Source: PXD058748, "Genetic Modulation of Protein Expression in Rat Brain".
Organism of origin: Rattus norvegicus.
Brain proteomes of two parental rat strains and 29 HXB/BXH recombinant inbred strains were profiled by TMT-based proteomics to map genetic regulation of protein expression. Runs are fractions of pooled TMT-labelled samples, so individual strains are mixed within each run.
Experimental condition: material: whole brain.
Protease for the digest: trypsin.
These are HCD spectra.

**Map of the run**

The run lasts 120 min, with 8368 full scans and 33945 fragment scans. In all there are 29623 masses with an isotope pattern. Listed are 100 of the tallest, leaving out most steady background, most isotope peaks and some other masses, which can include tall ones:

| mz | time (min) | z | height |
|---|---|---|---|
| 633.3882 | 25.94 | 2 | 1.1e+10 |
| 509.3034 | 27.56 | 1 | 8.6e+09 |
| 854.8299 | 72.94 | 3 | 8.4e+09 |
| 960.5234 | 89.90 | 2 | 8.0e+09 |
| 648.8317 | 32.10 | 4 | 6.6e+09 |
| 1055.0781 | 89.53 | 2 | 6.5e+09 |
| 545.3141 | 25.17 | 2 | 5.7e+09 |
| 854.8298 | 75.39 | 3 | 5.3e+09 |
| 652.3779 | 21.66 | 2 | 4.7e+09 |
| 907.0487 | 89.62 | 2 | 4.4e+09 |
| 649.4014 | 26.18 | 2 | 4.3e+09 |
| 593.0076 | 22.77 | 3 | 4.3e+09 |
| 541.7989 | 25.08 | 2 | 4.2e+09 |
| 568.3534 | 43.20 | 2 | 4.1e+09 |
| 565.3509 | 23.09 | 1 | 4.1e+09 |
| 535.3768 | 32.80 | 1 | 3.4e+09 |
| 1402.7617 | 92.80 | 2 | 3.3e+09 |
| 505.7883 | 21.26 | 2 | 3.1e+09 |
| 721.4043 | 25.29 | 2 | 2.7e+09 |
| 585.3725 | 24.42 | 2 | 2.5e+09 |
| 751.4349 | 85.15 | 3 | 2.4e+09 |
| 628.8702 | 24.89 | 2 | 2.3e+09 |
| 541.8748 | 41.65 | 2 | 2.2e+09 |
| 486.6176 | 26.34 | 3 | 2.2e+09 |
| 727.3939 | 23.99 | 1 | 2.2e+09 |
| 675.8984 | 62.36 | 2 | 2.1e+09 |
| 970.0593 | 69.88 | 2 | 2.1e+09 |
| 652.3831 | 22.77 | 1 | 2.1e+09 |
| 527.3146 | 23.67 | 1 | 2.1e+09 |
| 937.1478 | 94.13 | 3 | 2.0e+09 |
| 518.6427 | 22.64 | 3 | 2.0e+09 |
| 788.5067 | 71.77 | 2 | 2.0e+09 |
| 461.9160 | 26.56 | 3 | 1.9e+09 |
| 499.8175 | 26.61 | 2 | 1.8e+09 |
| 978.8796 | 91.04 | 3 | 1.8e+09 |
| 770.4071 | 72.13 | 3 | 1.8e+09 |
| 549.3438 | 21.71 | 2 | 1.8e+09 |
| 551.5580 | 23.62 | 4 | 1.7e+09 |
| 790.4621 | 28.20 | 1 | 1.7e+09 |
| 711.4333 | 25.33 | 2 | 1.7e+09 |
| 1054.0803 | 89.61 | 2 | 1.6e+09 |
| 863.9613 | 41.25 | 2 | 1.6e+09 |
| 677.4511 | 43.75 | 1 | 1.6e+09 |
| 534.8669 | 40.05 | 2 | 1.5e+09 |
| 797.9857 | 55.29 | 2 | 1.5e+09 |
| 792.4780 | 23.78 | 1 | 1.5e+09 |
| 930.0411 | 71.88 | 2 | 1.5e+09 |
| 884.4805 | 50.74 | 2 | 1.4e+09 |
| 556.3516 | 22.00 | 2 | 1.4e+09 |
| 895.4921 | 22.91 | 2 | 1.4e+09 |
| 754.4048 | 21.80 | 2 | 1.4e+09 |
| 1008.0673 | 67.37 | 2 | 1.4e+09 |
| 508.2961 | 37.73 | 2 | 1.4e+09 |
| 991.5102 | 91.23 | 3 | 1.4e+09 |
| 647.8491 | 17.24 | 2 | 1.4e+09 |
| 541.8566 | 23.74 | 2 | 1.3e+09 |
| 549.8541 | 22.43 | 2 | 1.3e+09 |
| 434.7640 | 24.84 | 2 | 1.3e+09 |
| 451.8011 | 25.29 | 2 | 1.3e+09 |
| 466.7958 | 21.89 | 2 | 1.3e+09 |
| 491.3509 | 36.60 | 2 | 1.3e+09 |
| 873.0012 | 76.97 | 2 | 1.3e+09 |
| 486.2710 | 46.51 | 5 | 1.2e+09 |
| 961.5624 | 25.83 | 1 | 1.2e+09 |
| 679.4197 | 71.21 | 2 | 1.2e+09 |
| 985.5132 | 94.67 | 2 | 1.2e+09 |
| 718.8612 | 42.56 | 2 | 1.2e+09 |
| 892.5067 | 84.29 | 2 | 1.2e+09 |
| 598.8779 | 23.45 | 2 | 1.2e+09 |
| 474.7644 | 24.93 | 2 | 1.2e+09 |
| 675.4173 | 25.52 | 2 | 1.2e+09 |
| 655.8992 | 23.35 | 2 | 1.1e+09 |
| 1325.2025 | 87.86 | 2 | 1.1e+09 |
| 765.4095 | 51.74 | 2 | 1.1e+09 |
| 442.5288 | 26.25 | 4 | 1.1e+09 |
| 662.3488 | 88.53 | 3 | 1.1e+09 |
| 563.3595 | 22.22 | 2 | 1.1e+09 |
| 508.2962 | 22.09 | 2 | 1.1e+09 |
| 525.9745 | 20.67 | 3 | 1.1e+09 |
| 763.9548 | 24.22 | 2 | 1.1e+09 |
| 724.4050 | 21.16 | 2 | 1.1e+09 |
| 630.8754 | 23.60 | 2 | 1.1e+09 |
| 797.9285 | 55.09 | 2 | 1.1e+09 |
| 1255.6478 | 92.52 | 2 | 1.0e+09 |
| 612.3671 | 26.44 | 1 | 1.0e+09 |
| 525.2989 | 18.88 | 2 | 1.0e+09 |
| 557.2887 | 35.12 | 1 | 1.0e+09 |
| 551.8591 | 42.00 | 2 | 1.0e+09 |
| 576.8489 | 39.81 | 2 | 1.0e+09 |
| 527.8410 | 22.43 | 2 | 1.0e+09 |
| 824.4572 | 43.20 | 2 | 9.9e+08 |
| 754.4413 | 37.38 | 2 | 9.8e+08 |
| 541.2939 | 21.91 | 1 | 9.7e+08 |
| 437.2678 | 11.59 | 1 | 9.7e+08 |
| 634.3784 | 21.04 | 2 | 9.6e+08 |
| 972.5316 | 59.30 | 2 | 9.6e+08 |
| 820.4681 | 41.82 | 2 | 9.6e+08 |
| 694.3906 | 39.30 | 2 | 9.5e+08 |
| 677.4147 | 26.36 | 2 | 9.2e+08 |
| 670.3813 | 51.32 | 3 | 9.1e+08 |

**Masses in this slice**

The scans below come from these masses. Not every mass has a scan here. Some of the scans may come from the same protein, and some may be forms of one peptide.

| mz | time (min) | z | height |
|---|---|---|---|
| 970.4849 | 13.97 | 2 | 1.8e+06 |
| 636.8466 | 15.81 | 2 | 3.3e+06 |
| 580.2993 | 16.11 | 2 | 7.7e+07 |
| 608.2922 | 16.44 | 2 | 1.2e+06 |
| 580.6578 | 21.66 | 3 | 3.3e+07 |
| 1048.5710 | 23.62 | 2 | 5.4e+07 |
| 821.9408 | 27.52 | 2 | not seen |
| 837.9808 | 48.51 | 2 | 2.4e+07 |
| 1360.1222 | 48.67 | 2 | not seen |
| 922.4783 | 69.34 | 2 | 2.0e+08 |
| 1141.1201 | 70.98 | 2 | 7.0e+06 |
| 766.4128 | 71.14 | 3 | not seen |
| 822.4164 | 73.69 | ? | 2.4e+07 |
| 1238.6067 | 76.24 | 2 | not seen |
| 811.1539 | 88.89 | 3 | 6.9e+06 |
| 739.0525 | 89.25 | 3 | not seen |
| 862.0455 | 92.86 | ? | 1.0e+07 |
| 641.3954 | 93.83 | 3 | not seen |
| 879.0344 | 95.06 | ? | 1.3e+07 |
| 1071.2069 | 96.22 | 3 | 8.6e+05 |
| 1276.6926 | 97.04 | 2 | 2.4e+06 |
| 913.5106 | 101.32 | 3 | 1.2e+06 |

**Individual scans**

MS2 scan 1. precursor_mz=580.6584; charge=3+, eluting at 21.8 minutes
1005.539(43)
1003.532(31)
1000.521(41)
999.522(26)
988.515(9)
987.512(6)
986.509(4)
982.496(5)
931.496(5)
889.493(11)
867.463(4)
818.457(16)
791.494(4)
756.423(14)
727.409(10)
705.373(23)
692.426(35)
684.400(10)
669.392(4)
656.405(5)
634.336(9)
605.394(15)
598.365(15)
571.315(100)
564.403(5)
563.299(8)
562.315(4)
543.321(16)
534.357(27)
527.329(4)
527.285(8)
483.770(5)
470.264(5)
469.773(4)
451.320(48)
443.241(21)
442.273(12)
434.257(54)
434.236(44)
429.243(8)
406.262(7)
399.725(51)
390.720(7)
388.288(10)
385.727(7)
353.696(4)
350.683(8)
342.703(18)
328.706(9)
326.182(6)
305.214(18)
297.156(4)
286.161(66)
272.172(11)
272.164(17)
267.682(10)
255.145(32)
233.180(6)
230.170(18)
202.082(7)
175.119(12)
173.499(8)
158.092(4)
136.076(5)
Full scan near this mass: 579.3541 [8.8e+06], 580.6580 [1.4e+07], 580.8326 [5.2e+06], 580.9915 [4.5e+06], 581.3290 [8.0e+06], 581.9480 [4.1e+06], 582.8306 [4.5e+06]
Match: [+304.2071]-EHINSVSAM[+15.9949]K[+304.2071]
How sure: almost certain
Protein: Cytoplasmic dynein 1 heavy chain 1 (Dync1h1, P38650)
Peak annotations: y1 451.320 | y3 669.392 | y4 756.423 | b1 434.257 | b2 571.315 | b2(2+) 286.161 | b3 684.400 | b3(2+) 342.703 | b4(2+) 399.725 | b5(2+) 443.241 | y2-64 534.357 | y3-64 605.394 | y4-64 692.426 | y5-64 791.494 | b4-18(2+) 390.720 | b5-18 867.463 | b5-18(2+) 434.236 | b6-18(2+) 483.770 | b7-18(2+) 527.285 | b8-17(2+) 563.299 | a1 406.262 | a2 543.321 | a3 656.405 | int. NS 202.082 | whole tag 305.214

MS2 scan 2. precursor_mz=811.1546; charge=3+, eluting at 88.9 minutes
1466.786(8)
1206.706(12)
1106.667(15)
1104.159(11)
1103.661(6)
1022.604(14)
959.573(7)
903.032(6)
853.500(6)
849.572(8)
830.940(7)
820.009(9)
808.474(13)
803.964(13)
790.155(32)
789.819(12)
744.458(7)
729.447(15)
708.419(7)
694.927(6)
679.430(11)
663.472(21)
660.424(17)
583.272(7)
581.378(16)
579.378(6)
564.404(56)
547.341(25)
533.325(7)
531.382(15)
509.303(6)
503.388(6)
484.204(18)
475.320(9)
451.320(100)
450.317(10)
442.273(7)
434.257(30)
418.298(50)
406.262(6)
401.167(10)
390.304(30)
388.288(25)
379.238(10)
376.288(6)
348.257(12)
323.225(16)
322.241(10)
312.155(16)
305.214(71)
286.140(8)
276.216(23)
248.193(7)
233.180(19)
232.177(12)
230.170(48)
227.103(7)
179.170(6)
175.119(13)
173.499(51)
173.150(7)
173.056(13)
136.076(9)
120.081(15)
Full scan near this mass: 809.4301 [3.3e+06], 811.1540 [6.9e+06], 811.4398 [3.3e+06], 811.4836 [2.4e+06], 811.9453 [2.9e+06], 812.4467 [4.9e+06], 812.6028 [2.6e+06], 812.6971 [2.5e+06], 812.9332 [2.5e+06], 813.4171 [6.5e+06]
Match: [+304.2071]-ILM[+15.9949]DK[+304.2071]PEMSVVLK[+304.2071]
How sure: almost certain
Protein: Aminopeptidase (Npepps, F1M9V7)
Peak annotations: y1 451.320 | y2 564.404 | y3 663.472 | y5 849.572 | y8 1206.706 | y9(2+) 820.009 | b1 418.298 | b2 531.382 | b4-64 729.447 | a1 390.304 | a2 503.388 | prec-64(3+) 789.819 | whole tag 305.214 | prec-64(3+) M+1 790.155

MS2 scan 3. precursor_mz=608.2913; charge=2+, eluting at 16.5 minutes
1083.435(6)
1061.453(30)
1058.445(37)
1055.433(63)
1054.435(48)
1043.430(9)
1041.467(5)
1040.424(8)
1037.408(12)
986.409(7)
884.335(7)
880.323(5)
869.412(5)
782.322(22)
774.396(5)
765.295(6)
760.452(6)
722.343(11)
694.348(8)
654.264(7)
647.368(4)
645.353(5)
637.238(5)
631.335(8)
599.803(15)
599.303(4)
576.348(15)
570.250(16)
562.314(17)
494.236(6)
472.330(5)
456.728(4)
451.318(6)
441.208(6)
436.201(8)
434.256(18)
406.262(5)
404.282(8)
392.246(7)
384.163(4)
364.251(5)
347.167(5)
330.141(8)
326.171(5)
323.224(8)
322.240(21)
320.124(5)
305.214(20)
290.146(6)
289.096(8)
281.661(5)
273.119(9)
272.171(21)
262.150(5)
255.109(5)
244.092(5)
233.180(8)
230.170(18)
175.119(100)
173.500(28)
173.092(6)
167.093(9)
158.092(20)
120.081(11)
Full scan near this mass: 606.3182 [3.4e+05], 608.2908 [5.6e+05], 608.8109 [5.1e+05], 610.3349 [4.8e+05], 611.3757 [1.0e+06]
Match: [+304.2071]-EQC[+57.0215]FGDR
How sure: almost certain
Protein: Transmembrane protein 259 (Tmem259, F1LPC5)
Peak annotations: y1 175.119 | y2 290.146 | y3 347.167 | y4 494.236 | y5 654.264 | y6 782.322 | b1 434.256 | b2 562.314 | b3 722.343 | b4 869.412 | b6 1041.467 | y1-17 158.092 | y2-17 273.119 | y3-17 330.141 | y5-17 637.238 | y6-17 765.295 | a1 406.262 | a3 694.348 | int. FGD 320.124 | immonium F 120.081 | whole tag 305.214

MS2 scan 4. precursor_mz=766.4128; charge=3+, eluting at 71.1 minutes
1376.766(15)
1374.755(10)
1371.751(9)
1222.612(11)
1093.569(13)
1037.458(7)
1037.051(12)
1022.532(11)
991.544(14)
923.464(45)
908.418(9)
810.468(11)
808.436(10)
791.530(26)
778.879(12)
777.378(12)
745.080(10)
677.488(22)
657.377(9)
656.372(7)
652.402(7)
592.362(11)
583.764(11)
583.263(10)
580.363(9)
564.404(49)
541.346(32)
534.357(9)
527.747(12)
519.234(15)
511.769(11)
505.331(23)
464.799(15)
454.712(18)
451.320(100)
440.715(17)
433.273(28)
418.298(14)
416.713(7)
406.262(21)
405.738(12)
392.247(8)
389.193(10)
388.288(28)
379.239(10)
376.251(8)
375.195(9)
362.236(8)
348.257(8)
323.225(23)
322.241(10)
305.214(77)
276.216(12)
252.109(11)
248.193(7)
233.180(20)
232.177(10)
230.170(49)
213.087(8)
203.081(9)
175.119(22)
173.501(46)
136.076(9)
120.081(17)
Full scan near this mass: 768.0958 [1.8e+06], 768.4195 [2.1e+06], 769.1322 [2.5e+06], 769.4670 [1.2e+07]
Match: [+304.2071]-TVSSEDVAEM[+15.9949]HNILK[+304.2071]
How sure: almost certain
Protein: Phosphatidylinositol 5-phosphate 4-kinase type-2 beta (Pip4k2b, O88377)
Peak annotations: y1 451.320 | y2 564.404 | y3 677.488 | y4 791.530 | y5(2+) 464.799 | b1 406.262 | b2 505.331 | b3 592.362 | b5 808.436 | b6 923.464 | b7 1022.532 | b8 1093.569 | b9 1222.612 | prec-64(3+) 745.080 | whole tag 305.214

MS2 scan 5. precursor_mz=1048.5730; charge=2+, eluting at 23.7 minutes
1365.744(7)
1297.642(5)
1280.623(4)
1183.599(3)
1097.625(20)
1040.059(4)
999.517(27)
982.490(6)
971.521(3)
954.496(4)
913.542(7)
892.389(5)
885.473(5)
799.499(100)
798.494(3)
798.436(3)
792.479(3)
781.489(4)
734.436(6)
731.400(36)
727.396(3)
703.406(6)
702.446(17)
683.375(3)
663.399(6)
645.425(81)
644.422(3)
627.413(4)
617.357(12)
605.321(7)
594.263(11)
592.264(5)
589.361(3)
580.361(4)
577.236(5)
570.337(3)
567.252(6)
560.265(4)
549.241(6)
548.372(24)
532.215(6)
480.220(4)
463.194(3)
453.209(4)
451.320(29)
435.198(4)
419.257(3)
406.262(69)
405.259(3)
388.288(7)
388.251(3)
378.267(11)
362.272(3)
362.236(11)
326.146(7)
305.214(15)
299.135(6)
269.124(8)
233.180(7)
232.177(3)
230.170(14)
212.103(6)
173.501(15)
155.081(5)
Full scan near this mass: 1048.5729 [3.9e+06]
Match: [+304.2071]-TPNNPGNPSNPGPPK[+304.2071]
How sure: almost certain
Protein: Voltage-dependent P/Q-type calcium channel subunit alpha-1A (Cacna1a, P54282)
Peak annotations: y1 451.320 | y2 548.372 | y3 645.425 | y4 702.446 | y5 799.499 | y6 913.542 | y8 1097.625 | y11 1365.744 | y11(2+) 683.375 | b1 406.262 | b3 617.357 | b4 731.400 | b6 885.473 | b7 999.517 | b9 1183.599 | b10 1297.642 | y3-18 627.413 | b7-17 982.490 | b10-17 1280.623 | a1 378.267 | a3 589.361 | a4 703.406 | a7 971.521 | prec-17(2+) 1040.059 | int. PG 155.081 | int. PN 212.103 | int. NPG 269.124 | int. NPS 299.135 | int. PNN 326.146 | int. PGNPS 453.209 | int. PNNPG 480.220 | int. PGNPSN 567.252 | int. PNNPGN 594.263 | whole tag 305.214

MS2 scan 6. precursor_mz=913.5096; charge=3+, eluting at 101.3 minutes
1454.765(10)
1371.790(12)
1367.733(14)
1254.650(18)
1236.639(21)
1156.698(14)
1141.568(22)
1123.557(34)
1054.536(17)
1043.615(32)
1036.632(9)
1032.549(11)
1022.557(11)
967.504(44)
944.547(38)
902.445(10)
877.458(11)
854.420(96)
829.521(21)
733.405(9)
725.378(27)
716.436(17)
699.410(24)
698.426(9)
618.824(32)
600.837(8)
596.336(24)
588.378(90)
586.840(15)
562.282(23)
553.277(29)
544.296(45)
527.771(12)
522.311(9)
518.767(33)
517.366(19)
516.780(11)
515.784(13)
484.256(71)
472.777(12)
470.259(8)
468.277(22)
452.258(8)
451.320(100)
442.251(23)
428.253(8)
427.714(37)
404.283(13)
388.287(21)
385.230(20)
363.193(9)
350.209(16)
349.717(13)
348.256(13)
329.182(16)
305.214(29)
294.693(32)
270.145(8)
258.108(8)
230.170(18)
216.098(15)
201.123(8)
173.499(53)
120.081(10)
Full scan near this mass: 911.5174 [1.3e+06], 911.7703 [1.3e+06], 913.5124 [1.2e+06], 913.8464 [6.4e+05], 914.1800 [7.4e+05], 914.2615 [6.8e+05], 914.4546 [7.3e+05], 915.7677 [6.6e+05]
Match: [+304.2071]-YQEEISSLLSQIVDLQHK[+304.2071]
How sure: almost certain
Protein: Trafficking kinesin-binding protein 2 (Trak2, Q8R2H7)
Peak annotations: y1 451.320 | y2 588.378 | y2(2+) 294.693 | y3 716.436 | y4 829.521 | y5 944.547 | y5(2+) 472.777 | y6 1043.615 | y6(2+) 522.311 | y7 1156.698 | y9 1371.790 | b1 468.277 | b2 596.336 | b3 725.378 | b4 854.420 | b5 967.504 | b6 1054.536 | b7 1141.568 | b8 1254.650 | b9 1367.733 | b10 1454.765 | y3-18 698.426 | y3-17 699.410 | y3-17(2+) 350.209 | b7-18 1123.557 | b8-18 1236.639 | int. IS 201.123 | int. SQ 216.098 | int. QE 258.108 | int. LSQ 329.182 | int. SQIV 428.253 | whole tag 305.214

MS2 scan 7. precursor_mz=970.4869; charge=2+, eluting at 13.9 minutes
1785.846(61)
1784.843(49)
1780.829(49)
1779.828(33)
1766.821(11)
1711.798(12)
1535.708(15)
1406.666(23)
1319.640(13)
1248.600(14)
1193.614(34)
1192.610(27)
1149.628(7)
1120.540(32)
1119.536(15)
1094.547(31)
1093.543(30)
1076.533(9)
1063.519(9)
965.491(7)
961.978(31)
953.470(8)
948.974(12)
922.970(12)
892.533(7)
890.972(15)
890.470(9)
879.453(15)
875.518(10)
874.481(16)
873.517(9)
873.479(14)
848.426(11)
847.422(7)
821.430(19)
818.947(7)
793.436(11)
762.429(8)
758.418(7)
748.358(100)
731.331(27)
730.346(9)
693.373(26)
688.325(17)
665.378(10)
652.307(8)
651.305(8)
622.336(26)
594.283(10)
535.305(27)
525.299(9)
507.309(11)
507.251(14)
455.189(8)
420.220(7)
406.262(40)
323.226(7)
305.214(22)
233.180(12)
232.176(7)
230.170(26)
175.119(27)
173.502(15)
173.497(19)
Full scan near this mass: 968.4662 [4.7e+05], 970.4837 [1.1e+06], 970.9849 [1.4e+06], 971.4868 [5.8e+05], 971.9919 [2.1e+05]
Match: [+304.2071]-TESAQGSQVPGSSGSTR
How sure: almost certain
Protein: Inactive tyrosine-protein kinase PEAK1 (Peak1, D4A563)
Peak annotations: y1 175.119 | y4 420.220 | y5 507.251 | y6 594.283 | y7 651.305 | y8 748.358 | y9 847.422 | y12 1119.536 | b1 406.262 | b2 535.305 | b3 622.336 | b4 693.373 | b5 821.430 | b7 965.491 | b8 1093.543 | b9 1192.610 | y8-18 730.346 | y8-17 731.331 | a2 507.309 | a4 665.378 | a5 793.436 | prec-17(2+) 961.978 | whole tag 305.214 | b8 M+1 1094.547 | b9 M+1 1193.614

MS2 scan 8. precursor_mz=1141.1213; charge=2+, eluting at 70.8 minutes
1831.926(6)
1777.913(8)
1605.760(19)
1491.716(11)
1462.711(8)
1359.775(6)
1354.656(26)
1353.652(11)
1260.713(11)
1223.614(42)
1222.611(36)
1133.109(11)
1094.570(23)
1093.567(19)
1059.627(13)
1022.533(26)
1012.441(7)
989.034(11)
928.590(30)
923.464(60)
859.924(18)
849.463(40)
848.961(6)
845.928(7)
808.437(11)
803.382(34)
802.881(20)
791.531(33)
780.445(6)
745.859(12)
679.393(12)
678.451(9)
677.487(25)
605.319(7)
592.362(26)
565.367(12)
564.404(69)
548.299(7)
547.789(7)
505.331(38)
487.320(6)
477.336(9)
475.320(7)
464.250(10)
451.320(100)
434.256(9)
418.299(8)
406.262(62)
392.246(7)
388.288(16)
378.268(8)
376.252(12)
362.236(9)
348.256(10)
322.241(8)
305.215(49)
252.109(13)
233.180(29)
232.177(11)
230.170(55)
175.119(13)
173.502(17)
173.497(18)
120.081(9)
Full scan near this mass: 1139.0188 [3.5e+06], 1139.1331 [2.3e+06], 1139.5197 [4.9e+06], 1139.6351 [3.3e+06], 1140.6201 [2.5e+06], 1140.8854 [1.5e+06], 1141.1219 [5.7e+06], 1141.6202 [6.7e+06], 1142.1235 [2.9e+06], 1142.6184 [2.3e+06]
Against scan 4, this peptide measures about 15.99 Da lighter. Shared peaks include that scan's b6, b7, b8, b9, y1, y2, y3 and y4.
Match: [+304.2071]-TVSSEDVAEMHNILK[+304.2071]
How sure: almost certain
Protein: Phosphatidylinositol 5-phosphate 4-kinase type-2 beta (Pip4k2b, O88377)
Peak annotations: y1 451.320 | y2 564.404 | y3 677.487 | y4 791.531 | y5 928.590 | y6 1059.627 | b1 406.262 | b2 505.331 | b3 592.362 | b4 679.393 | b5 808.437 | b6 923.464 | b7 1022.533 | b8 1093.567 | b9 1222.611 | b10 1353.652 | b11(2+) 745.859 | b12(2+) 802.881 | b2-18 487.320 | a1 378.268 | a2 477.336 | a5 780.445 | int. HN 252.109 | whole tag 305.215 | b12(2+) M+1 803.382 | b8 M+1 1094.570 | b9 M+1 1223.614

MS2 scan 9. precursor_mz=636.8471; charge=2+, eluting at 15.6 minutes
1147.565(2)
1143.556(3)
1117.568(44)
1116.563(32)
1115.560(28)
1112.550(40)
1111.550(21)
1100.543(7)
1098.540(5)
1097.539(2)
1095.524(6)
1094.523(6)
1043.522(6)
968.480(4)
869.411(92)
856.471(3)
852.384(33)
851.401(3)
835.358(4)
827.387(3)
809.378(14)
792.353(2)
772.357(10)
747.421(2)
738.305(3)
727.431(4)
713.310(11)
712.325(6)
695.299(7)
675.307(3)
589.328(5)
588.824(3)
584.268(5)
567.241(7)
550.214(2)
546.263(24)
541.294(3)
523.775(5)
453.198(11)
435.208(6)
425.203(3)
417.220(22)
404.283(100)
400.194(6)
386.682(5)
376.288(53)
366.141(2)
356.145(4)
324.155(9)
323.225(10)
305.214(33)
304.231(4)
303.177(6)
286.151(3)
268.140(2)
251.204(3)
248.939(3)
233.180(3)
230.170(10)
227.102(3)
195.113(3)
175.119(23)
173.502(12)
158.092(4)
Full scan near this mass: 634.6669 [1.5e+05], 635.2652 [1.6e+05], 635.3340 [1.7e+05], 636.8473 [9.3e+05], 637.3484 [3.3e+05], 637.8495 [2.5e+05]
Match: [+304.2071]-VPPEENQR
How sure: almost certain
Protein: Voltage-dependent P/Q-type calcium channel subunit alpha-1A (Cacna1a, P54282)
Peak annotations: y1 175.119 | y2 303.177 | y3 417.220 | y4 546.263 | y5 675.307 | y6 772.357 | y6(2+) 386.682 | y7 869.411 | y7(2+) 435.208 | b1 404.283 | b4 727.431 | b5 856.471 | y1-17 158.092 | y2-17 286.151 | y3-17 400.194 | y7-18 851.401 | y7-17 852.384 | a1 376.288 | int. PP 195.113 | int. PE 227.102 | int. PPE 324.155 | int. PEE 356.145 | int. PPEE 453.198 | int. PPEEN 567.241 | int. PPEENQ 695.299 | whole tag 305.214

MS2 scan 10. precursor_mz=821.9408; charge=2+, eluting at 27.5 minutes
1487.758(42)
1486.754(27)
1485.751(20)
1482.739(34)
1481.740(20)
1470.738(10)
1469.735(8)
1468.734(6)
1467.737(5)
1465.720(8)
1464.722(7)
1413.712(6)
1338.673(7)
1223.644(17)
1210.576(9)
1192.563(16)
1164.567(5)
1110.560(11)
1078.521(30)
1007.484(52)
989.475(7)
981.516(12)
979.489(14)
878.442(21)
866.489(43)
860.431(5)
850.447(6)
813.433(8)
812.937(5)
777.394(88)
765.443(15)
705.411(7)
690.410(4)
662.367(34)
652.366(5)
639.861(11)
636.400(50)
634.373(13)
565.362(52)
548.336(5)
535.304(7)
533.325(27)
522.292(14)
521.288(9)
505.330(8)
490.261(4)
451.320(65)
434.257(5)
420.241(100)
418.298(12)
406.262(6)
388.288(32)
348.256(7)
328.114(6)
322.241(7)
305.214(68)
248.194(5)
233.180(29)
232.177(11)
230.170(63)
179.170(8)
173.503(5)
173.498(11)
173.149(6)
Match: [+304.2071]-DLEDTEANK[+304.2071]
How sure: almost certain
Protein: Structural maintenance of chromosomes protein 3 (Smc3, P97690)
Peak annotations: y1 451.320 | y2 565.362 | y3 636.400 | y4 765.443 | y5 866.489 | y6 981.516 | y7 1110.560 | y8 1223.644 | b1 420.241 | b2 533.325 | b3 662.367 | b4 777.394 | b5 878.442 | b6 1007.484 | b7 1078.521 | b8 1192.563 | y2-17 548.336 | b5-18 860.431 | b6-18 989.475 | a2 505.330 | a3 634.373 | a5 850.447 | a6 979.489 | a8 1164.567 | prec-18(2+) 812.937 | prec-17(2+) 813.433 | whole tag 305.214

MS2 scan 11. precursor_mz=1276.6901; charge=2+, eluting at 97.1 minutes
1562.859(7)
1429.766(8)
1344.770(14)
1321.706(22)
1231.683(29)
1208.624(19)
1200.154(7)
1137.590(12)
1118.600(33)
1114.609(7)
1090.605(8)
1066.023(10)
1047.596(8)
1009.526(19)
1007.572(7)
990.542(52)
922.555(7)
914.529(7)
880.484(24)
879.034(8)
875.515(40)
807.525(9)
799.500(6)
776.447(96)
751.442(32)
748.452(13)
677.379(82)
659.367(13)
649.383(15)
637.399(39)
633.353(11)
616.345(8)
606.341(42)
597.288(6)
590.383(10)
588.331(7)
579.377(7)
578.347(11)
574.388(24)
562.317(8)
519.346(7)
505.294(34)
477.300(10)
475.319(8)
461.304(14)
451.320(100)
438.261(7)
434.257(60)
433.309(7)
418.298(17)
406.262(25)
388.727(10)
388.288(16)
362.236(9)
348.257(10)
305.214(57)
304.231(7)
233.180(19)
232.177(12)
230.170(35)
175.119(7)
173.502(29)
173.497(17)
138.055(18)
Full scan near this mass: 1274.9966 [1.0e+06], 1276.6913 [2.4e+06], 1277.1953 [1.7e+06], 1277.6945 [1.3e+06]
Match: [+304.2071]-EATAVVDQILAQEENWK[+304.2071]
How sure: almost certain
Protein: StAR-related lipid transfer protein 3 (Stard3, A0A9K3Y7H2)
Peak annotations: y1 451.320 | y2 637.399 | y3 751.442 | y4 880.484 | y5 1009.526 | y6 1137.590 | y7 1208.624 | y8 1321.706 | y10 1562.859 | b1 434.257 | b2 505.294 | b3 606.341 | b4 677.379 | b5 776.447 | b6 875.515 | b7 990.542 | b8 1118.600 | b9 1231.683 | b10 1344.770 | y1-18 433.309 | b3-18 588.331 | b4-18 659.367 | a1 406.262 | a2 477.300 | a3 578.347 | a4 649.383 | a5 748.452 | a8 1090.605 | whole tag 305.214

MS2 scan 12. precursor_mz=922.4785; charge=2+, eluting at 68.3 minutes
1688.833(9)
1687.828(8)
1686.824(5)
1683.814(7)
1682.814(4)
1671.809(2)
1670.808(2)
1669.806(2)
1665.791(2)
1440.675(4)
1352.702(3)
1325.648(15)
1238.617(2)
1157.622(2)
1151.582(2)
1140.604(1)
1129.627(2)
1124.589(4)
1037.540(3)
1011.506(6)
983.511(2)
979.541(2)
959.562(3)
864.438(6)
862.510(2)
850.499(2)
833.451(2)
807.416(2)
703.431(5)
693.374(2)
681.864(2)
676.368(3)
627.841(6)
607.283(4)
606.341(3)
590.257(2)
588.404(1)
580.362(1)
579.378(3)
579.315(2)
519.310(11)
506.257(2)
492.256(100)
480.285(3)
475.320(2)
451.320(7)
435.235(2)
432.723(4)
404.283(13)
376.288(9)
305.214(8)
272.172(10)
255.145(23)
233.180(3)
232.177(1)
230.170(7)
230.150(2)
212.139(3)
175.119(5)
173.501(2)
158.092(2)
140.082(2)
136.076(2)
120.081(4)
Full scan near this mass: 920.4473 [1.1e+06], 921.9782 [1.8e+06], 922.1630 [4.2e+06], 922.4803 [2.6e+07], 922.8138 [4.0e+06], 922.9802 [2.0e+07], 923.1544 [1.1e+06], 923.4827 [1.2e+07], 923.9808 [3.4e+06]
Match: [+304.2071]-VDSSNGFLIDGYPR
How sure: almost certain
Protein: Adenylate kinase isoenzyme 1 (Ak1, P39069)
Peak annotations: y1 175.119 | y2 272.172 | y3 435.235 | y4 492.256 | y5 607.283 | y7 833.451 | y9 1037.540 | y10 1151.582 | y11 1238.617 | y12 1325.648 | y13 1440.675 | b1 404.283 | b2 519.310 | b3 606.341 | b4 693.374 | b5 807.416 | b6 864.438 | b7 1011.506 | b8 1124.589 | b10 1352.702 | y1-17 158.092 | y2-17 255.145 | y5-17 590.257 | a1 376.288 | a7 983.511 | immonium F 120.081 | immonium Y 136.076 | whole tag 305.214

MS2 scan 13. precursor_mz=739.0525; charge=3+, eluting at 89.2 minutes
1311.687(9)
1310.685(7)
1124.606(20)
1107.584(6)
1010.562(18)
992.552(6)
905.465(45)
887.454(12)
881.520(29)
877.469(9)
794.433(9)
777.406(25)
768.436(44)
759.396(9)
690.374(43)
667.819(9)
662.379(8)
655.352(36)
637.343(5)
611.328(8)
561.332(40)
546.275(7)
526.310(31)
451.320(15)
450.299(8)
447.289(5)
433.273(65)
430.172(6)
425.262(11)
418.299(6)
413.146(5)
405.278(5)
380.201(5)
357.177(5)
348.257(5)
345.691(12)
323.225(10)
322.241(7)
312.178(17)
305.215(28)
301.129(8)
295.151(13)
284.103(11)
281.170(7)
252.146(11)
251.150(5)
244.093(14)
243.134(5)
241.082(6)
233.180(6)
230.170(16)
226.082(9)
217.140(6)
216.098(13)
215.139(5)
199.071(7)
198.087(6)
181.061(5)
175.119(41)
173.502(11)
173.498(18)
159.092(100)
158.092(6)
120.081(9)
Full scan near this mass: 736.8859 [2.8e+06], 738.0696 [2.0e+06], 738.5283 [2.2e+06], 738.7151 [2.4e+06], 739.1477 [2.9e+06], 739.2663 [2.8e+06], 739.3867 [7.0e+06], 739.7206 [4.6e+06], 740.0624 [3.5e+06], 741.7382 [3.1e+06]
Match: [+304.2071]-QQESQWNELLETLHR
How sure: almost certain
Protein: DENN domain containing 1A (Dennd1a, A0ABK0LPF5)
Peak annotations: y1 175.119 | y2 312.178 | y3 425.262 | y4 526.310 | y5 655.352 | y6 768.436 | y7 881.520 | y8 1010.562 | y9 1124.606 | y10 1310.685 | b1 433.273 | b2 561.332 | b3 690.374 | b4 777.406 | b5 905.465 | y1-17 158.092 | y2-17 295.151 | y5-18 637.343 | y8-18 992.552 | y9-17 1107.584 | b4-18 759.396 | b5-18 887.454 | a1 405.278 | a3 662.379 | a5 877.469 | int. SQ-18 198.087 | int. TL 215.139 | int. SQ 216.098 | int. NE-18 226.082 | int. EL 243.134 | int. NE 244.093 | int. LH 251.150 | int. WN 301.129 | int. NEL 357.177 | int. WNE 430.172 | immonium W 159.092 | whole tag 305.215 | y10 M+1 1311.687

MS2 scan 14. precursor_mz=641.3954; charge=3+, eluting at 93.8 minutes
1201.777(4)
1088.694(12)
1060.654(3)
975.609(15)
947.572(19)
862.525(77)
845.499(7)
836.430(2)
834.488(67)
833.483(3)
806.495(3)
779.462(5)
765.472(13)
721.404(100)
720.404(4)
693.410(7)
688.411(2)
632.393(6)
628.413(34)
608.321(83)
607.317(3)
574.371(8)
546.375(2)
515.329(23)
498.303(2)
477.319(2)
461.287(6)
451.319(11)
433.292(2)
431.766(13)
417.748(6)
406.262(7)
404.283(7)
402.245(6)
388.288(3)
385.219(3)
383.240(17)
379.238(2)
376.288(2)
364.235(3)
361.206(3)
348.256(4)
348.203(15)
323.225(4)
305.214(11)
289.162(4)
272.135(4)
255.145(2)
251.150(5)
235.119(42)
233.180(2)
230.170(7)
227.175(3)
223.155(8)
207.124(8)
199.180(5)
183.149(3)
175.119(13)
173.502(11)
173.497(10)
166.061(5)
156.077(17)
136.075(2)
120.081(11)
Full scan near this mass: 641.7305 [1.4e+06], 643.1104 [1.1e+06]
Match: [+304.2071]-TSDIIILPHIILNR
How sure: almost certain
Protein: Metal transporter CNNM2 (Cnnm2, Q5U2P1)
Peak annotations: y1 175.119 | y2 289.162 | y3 402.245 | y4 515.329 | y5 628.413 | y6 765.472 | y6(2+) 383.240 | y7 862.525 | y7(2+) 431.766 | y8 975.609 | y9 1088.694 | y10 1201.777 | b1 406.262 | b3 608.321 | b4 721.404 | b5 834.488 | b6 947.572 | b7 1060.654 | y2-17 272.135 | y3-17 385.219 | y4-17 498.303 | y7-17 845.499 | a4 693.410 | a5 806.495 | int. II-28 199.180 | int. PH-28 207.124 | int. HI-28 223.155 | int. II 227.175 | int. PH 235.119 | int. HI 251.150 | int. LPH 348.203 | int. HII 364.235 | int. ILPH 461.287 | int. HIIL 477.319 | int. PHIIL 574.371 | int. PHIILN 688.411 | whole tag 305.214

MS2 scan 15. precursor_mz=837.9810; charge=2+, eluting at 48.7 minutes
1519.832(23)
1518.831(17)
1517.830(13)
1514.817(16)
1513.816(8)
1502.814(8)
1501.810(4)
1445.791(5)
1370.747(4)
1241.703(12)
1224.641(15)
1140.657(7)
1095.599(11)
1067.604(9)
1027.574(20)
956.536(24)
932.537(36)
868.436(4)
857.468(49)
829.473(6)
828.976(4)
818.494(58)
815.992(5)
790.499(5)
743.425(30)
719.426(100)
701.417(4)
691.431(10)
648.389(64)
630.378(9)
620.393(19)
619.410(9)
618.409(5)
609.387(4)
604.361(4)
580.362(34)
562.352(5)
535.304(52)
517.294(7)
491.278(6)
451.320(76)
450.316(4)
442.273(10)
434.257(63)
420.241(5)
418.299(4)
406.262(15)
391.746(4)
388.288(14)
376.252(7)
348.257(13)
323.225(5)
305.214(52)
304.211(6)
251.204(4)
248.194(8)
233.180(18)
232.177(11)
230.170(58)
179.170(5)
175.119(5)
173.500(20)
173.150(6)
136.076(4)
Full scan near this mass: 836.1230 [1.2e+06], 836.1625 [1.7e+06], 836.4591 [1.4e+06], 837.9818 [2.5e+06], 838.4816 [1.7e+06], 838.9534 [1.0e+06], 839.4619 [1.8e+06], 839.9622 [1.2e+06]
Match: [+304.2071]-ETLAVNYEK[+304.2071]
How sure: almost certain
Protein: Coiled-coil domain containing 6 (Ccdc6, D4AEK9)
Peak annotations: y1 451.320 | y2 580.362 | y3 743.425 | y4 857.468 | y5 956.536 | y6 1027.574 | y7 1140.657 | y8 1241.703 | b1 434.257 | b2 535.304 | b3 648.389 | b4 719.426 | b5 818.494 | b6 932.537 | b7 1095.599 | b8 1224.641 | y2-18 562.352 | b2-18 517.294 | b3-18 630.378 | b4-18 701.417 | a1 406.262 | a3 620.393 | a4 691.431 | a5 790.499 | a7 1067.604 | prec-18(2+) 828.976 | prec-17(2+) 829.473 | immonium Y 136.076 | whole tag 305.214

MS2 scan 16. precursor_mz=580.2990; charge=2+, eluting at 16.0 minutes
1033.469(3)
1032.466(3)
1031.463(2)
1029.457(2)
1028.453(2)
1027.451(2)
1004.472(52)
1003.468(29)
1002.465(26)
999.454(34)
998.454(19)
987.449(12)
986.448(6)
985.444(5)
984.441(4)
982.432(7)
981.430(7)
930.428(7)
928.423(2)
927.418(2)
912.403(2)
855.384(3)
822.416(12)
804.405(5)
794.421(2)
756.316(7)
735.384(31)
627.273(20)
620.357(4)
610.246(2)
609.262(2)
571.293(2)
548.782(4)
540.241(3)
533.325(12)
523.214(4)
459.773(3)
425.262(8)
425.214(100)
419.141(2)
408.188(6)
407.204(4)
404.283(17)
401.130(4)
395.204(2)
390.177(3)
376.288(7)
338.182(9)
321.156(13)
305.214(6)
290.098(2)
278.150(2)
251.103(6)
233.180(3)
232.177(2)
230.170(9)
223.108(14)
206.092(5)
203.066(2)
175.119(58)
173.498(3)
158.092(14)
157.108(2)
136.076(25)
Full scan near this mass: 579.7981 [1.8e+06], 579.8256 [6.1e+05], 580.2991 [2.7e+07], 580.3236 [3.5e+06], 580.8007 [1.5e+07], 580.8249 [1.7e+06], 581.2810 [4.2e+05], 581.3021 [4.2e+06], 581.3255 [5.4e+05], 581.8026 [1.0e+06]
Match: [+304.2071]-VESDSYR
How sure: almost certain
Protein: Enolase-phosphatase E1 (Enoph1, Q5PPH0)
Peak annotations: y1 175.119 | y2 338.182 | y3 425.214 | y4 540.241 | y5 627.273 | y6 756.316 | b1 404.283 | b2 533.325 | b3 620.357 | b4 735.384 | b5 822.416 | y1-18 157.108 | y1-17 158.092 | y2-17 321.156 | y3-18 407.204 | y3-17 408.188 | y4-17 523.214 | y5-18 609.262 | y5-17 610.246 | b5-18 804.405 | a1 376.288 | a5 794.421 | prec-18(2+) 571.293 | int. SD 203.066 | int. SY-28 223.108 | int. SY 251.103 | int. SDS 290.098 | int. ESDS 419.141 | immonium Y 136.076 | whole tag 305.214

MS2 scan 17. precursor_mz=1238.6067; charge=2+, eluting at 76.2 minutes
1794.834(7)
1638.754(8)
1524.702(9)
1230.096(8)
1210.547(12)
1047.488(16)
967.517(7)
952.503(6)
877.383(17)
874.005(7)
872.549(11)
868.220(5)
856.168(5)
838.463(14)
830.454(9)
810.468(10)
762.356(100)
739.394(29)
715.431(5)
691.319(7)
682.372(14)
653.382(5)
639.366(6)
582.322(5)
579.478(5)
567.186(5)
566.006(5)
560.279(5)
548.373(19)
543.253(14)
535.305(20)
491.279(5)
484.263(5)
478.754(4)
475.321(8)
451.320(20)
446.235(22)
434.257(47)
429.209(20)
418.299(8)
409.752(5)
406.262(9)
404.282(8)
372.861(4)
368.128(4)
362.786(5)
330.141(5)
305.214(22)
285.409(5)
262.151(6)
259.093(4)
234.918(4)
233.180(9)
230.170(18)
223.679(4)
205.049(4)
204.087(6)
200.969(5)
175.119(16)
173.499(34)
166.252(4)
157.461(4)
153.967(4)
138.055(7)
Match: [+304.2071]-ETFGVNNTVYGIDAMNPSSR
How sure: almost certain
Protein: Eukaryotic translation initiation factor 3 subunit J (Eif3j, A0JPM9)
Peak annotations: y1 175.119 | y2 262.151 | y4 446.235 | y5 560.279 | y6 691.319 | y7 762.356 | y8 877.383 | y10 1047.488 | y11 1210.547 | y14 1524.702 | y15 1638.754 | y17 1794.834 | b1 434.257 | b2 535.305 | b3 682.372 | b4 739.394 | b5 838.463 | b6 952.503 | y4-17 429.209 | y5-17 543.253 | a1 406.262 | a5 810.468 | prec-17(2+) 1230.096 | int. NNT 330.141 | whole tag 305.214

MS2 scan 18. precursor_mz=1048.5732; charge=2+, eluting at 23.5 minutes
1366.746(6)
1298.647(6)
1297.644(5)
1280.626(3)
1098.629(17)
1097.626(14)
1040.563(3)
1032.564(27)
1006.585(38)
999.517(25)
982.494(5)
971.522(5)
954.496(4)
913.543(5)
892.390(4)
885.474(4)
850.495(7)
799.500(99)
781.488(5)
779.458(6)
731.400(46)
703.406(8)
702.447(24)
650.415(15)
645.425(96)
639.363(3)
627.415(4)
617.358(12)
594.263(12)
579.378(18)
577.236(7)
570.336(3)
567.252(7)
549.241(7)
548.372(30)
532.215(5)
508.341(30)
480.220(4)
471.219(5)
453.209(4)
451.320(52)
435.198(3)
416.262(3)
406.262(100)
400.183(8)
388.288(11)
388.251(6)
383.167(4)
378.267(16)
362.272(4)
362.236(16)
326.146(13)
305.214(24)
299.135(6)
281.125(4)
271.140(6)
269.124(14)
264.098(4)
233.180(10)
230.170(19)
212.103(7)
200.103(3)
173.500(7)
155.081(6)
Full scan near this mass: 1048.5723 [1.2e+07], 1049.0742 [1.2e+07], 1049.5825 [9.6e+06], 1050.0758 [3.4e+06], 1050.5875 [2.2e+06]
The same precursor as scan 5 and at about the same time. Shared peaks include scan 5's b10, y1, y2, y3, y4, y5, y6 and y8.
Match: [+304.2071]-TPNNPGNPSNPGPPK[+304.2071]
How sure: almost certain
Protein: Voltage-dependent P/Q-type calcium channel subunit alpha-1A (Cacna1a, P54282)
Peak annotations: y1 451.320 | y2 548.372 | y3 645.425 | y4 702.447 | y5 799.500 | y6 913.543 | y8 1097.626 | b1 406.262 | b3 617.358 | b4 731.400 | b6 885.474 | b7 999.517 | b10 1297.644 | y3-18 627.415 | b7-17 982.494 | b10-17 1280.626 | a1 378.267 | a4 703.406 | a7 971.522 | int. PG 155.081 | int. PN 212.103 | int. NPG 269.124 | int. NPS-18 281.125 | int. NPS 299.135 | int. PNN 326.146 | int. NNPG 383.167 | int. PGNPS 453.209 | int. PNNPG 480.220 | int. PGNPSN 567.252 | int. PNNPGN 594.263 | whole tag 305.214 | y8 M+1 1098.629 | b10 M+1 1298.647

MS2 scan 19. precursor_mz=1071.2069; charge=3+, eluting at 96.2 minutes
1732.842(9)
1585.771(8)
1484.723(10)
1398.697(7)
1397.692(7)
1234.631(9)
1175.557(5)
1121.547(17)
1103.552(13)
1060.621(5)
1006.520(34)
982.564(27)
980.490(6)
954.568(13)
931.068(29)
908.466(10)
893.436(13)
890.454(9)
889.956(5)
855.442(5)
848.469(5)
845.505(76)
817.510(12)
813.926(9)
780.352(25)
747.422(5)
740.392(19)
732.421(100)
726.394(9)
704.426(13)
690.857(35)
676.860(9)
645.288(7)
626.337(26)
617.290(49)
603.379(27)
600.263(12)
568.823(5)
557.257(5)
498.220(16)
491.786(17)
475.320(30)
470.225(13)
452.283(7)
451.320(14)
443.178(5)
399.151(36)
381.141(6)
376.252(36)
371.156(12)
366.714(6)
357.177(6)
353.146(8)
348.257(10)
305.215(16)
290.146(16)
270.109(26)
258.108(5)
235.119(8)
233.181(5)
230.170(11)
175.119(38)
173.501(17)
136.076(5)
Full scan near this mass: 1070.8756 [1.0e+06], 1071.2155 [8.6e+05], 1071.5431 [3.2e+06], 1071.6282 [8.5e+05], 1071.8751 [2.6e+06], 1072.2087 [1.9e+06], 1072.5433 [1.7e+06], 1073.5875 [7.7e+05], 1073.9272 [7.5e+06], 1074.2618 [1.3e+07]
Match: [+304.2071]-AVQEIHPGDEVFTSYIDLLYPTEDR
How sure: almost certain
Protein: N-lysine methyltransferase SMYD2 (Smyd2, Q7M6Z3)
Peak annotations: y1 175.119 | y2 290.146 | y5 617.290 | y6 780.352 | y7 893.436 | y8 1006.520 | y9 1121.547 | y10 1234.631 | y11 1397.692 | y12 1484.723 | y13 1585.771 | y14 1732.842 | b1 376.252 | b2 475.320 | b3 603.379 | b4 732.421 | b5 845.505 | b6 982.564 | b6(2+) 491.786 | b8(2+) 568.823 | b9(2+) 626.337 | b10(2+) 690.857 | b11(2+) 740.392 | b12(2+) 813.926 | b17(2+) 1103.552 | y5-17 600.263 | y20-17(2+) 1175.557 | b13-18(2+) 855.442 | b15-18(2+) 980.490 | a1 348.257 | a4 704.426 | a5 817.510 | a6 954.568 | int. HP 235.119 | int. QE 258.108 | int. PGD 270.109 | int. VQE 357.177 | int. PGDE 399.151 | int. PTED 443.178 | int. PGDEV 498.220 | int. PGDEVF 645.288 | immonium Y 136.076 | whole tag 305.215 | y11 M+1 1398.697

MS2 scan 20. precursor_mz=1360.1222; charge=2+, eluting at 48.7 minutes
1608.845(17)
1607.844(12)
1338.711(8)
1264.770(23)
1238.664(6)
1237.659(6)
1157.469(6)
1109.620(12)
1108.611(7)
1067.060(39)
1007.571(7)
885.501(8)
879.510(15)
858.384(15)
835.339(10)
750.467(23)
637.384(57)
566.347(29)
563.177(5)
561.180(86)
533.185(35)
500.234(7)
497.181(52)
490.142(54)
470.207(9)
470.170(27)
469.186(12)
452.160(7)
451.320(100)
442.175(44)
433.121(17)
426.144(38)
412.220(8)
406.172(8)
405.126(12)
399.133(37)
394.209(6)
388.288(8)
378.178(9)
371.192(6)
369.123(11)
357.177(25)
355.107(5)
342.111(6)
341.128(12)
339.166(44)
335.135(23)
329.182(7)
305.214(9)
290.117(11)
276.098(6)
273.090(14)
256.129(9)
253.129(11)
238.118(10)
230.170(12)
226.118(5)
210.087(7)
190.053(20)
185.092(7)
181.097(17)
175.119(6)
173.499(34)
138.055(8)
Match: [+42.0106]-M[+15.9949]MC[+57.0215]GAPSATM[+15.9949]PATTETQEIADK[+304.2071]
How sure: about even
Close rivals: [+42.0106]-M[+15.9949]M[+15.9949]C[+57.0215]GAPSATMPATTETQEIADK[+304.2071], less likely; [+42.0106]-MM[+15.9949]C[+57.0215]GAPSATM[+15.9949]PATTETQEIADK[+304.2071], less likely
Same sequence; the site is what is uncertain.
Protein: Cystatin-B (Cstb, P01041)
Peak annotations (first sequence): y1 451.320 | y2 566.347 | y3 637.384 | y4 750.467 | y5 879.510 | y6 1007.571 | y7 1108.611 | y8 1237.659 | y9 1338.711 | y12 1607.844 | b1 190.053 | int. GAP 226.118 | int. APS-18 238.118 | int. APS 256.129 | int. PSAT 357.177 | int. QEI 371.192 | int. PATTE 500.234 | whole tag 305.214 | y8 M+1 1238.664 | y12 M+1 1608.845

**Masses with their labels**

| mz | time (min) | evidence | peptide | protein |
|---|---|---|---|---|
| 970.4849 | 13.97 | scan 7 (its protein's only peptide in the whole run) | [+304.2071]-TESAQGSQVPGSSGSTR | Peak1 (rests on one peptide) |
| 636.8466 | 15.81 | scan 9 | [+304.2071]-VPPEENQR | Cacna1a |
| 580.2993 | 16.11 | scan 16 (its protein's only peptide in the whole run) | [+304.2071]-VESDSYR | Enoph1 (rests on one peptide) |
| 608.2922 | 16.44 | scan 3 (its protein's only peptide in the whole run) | [+304.2071]-EQC[+57.0215]FGDR | Tmem259 (rests on one peptide) |
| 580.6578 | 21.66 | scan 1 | [+304.2071]-EHINSVSAM[+15.9949]K[+304.2071] | Dync1h1 |
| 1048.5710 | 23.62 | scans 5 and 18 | [+304.2071]-TPNNPGNPSNPGPPK[+304.2071] | Cacna1a |
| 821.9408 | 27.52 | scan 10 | [+304.2071]-DLEDTEANK[+304.2071] | Smc3 |
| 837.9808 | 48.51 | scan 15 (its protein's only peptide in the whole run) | [+304.2071]-ETLAVNYEK[+304.2071] | Ccdc6 (rests on one peptide) |
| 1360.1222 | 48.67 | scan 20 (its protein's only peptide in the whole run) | [+42.0106]-M[+15.9949]MC[+57.0215]GAPSATM[+15.9949]PATTETQEIADK[+304.2071] (site uncertain) | Cstb (rests on one peptide) |
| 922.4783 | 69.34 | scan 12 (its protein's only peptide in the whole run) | [+304.2071]-VDSSNGFLIDGYPR | Ak1 (rests on one peptide) |
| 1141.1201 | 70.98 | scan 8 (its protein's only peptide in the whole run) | [+304.2071]-TVSSEDVAEMHNILK[+304.2071] | Pip4k2b (rests on one peptide) |
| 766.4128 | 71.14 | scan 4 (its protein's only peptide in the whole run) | [+304.2071]-TVSSEDVAEM[+15.9949]HNILK[+304.2071] | Pip4k2b (rests on one peptide) |
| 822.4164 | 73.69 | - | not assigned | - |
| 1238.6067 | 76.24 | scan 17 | [+304.2071]-ETFGVNNTVYGIDAMNPSSR | Eif3j |
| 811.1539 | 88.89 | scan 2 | [+304.2071]-ILM[+15.9949]DK[+304.2071]PEMSVVLK[+304.2071] | Npepps |
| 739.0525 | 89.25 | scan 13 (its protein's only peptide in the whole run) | [+304.2071]-QQESQWNELLETLHR | Dennd1a (rests on one peptide) |
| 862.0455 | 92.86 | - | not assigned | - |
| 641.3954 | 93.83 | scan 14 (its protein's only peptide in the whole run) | [+304.2071]-TSDIIILPHIILNR | Cnnm2 (rests on one peptide) |
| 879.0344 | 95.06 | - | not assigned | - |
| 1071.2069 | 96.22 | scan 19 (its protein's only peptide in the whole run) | [+304.2071]-AVQEIHPGDEVFTSYIDLLYPTEDR | Smyd2 (rests on one peptide) |
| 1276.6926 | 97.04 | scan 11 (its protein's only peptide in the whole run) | [+304.2071]-EATAVVDQILAQEENWK[+304.2071] | Stard3 (rests on one peptide) |
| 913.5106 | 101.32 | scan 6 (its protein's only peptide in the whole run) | [+304.2071]-YQEEISSLLSQIVDLQHK[+304.2071] | Trak2 (rests on one peptide) |

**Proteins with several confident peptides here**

- Scans 5, 9 and 18: 2 peptides of Voltage-dependent P/Q-type calcium channel subunit alpha-1A (Cacna1a, P54282). These scans cover residues 1077-1091 and 2095-2102 of its 2212 residues.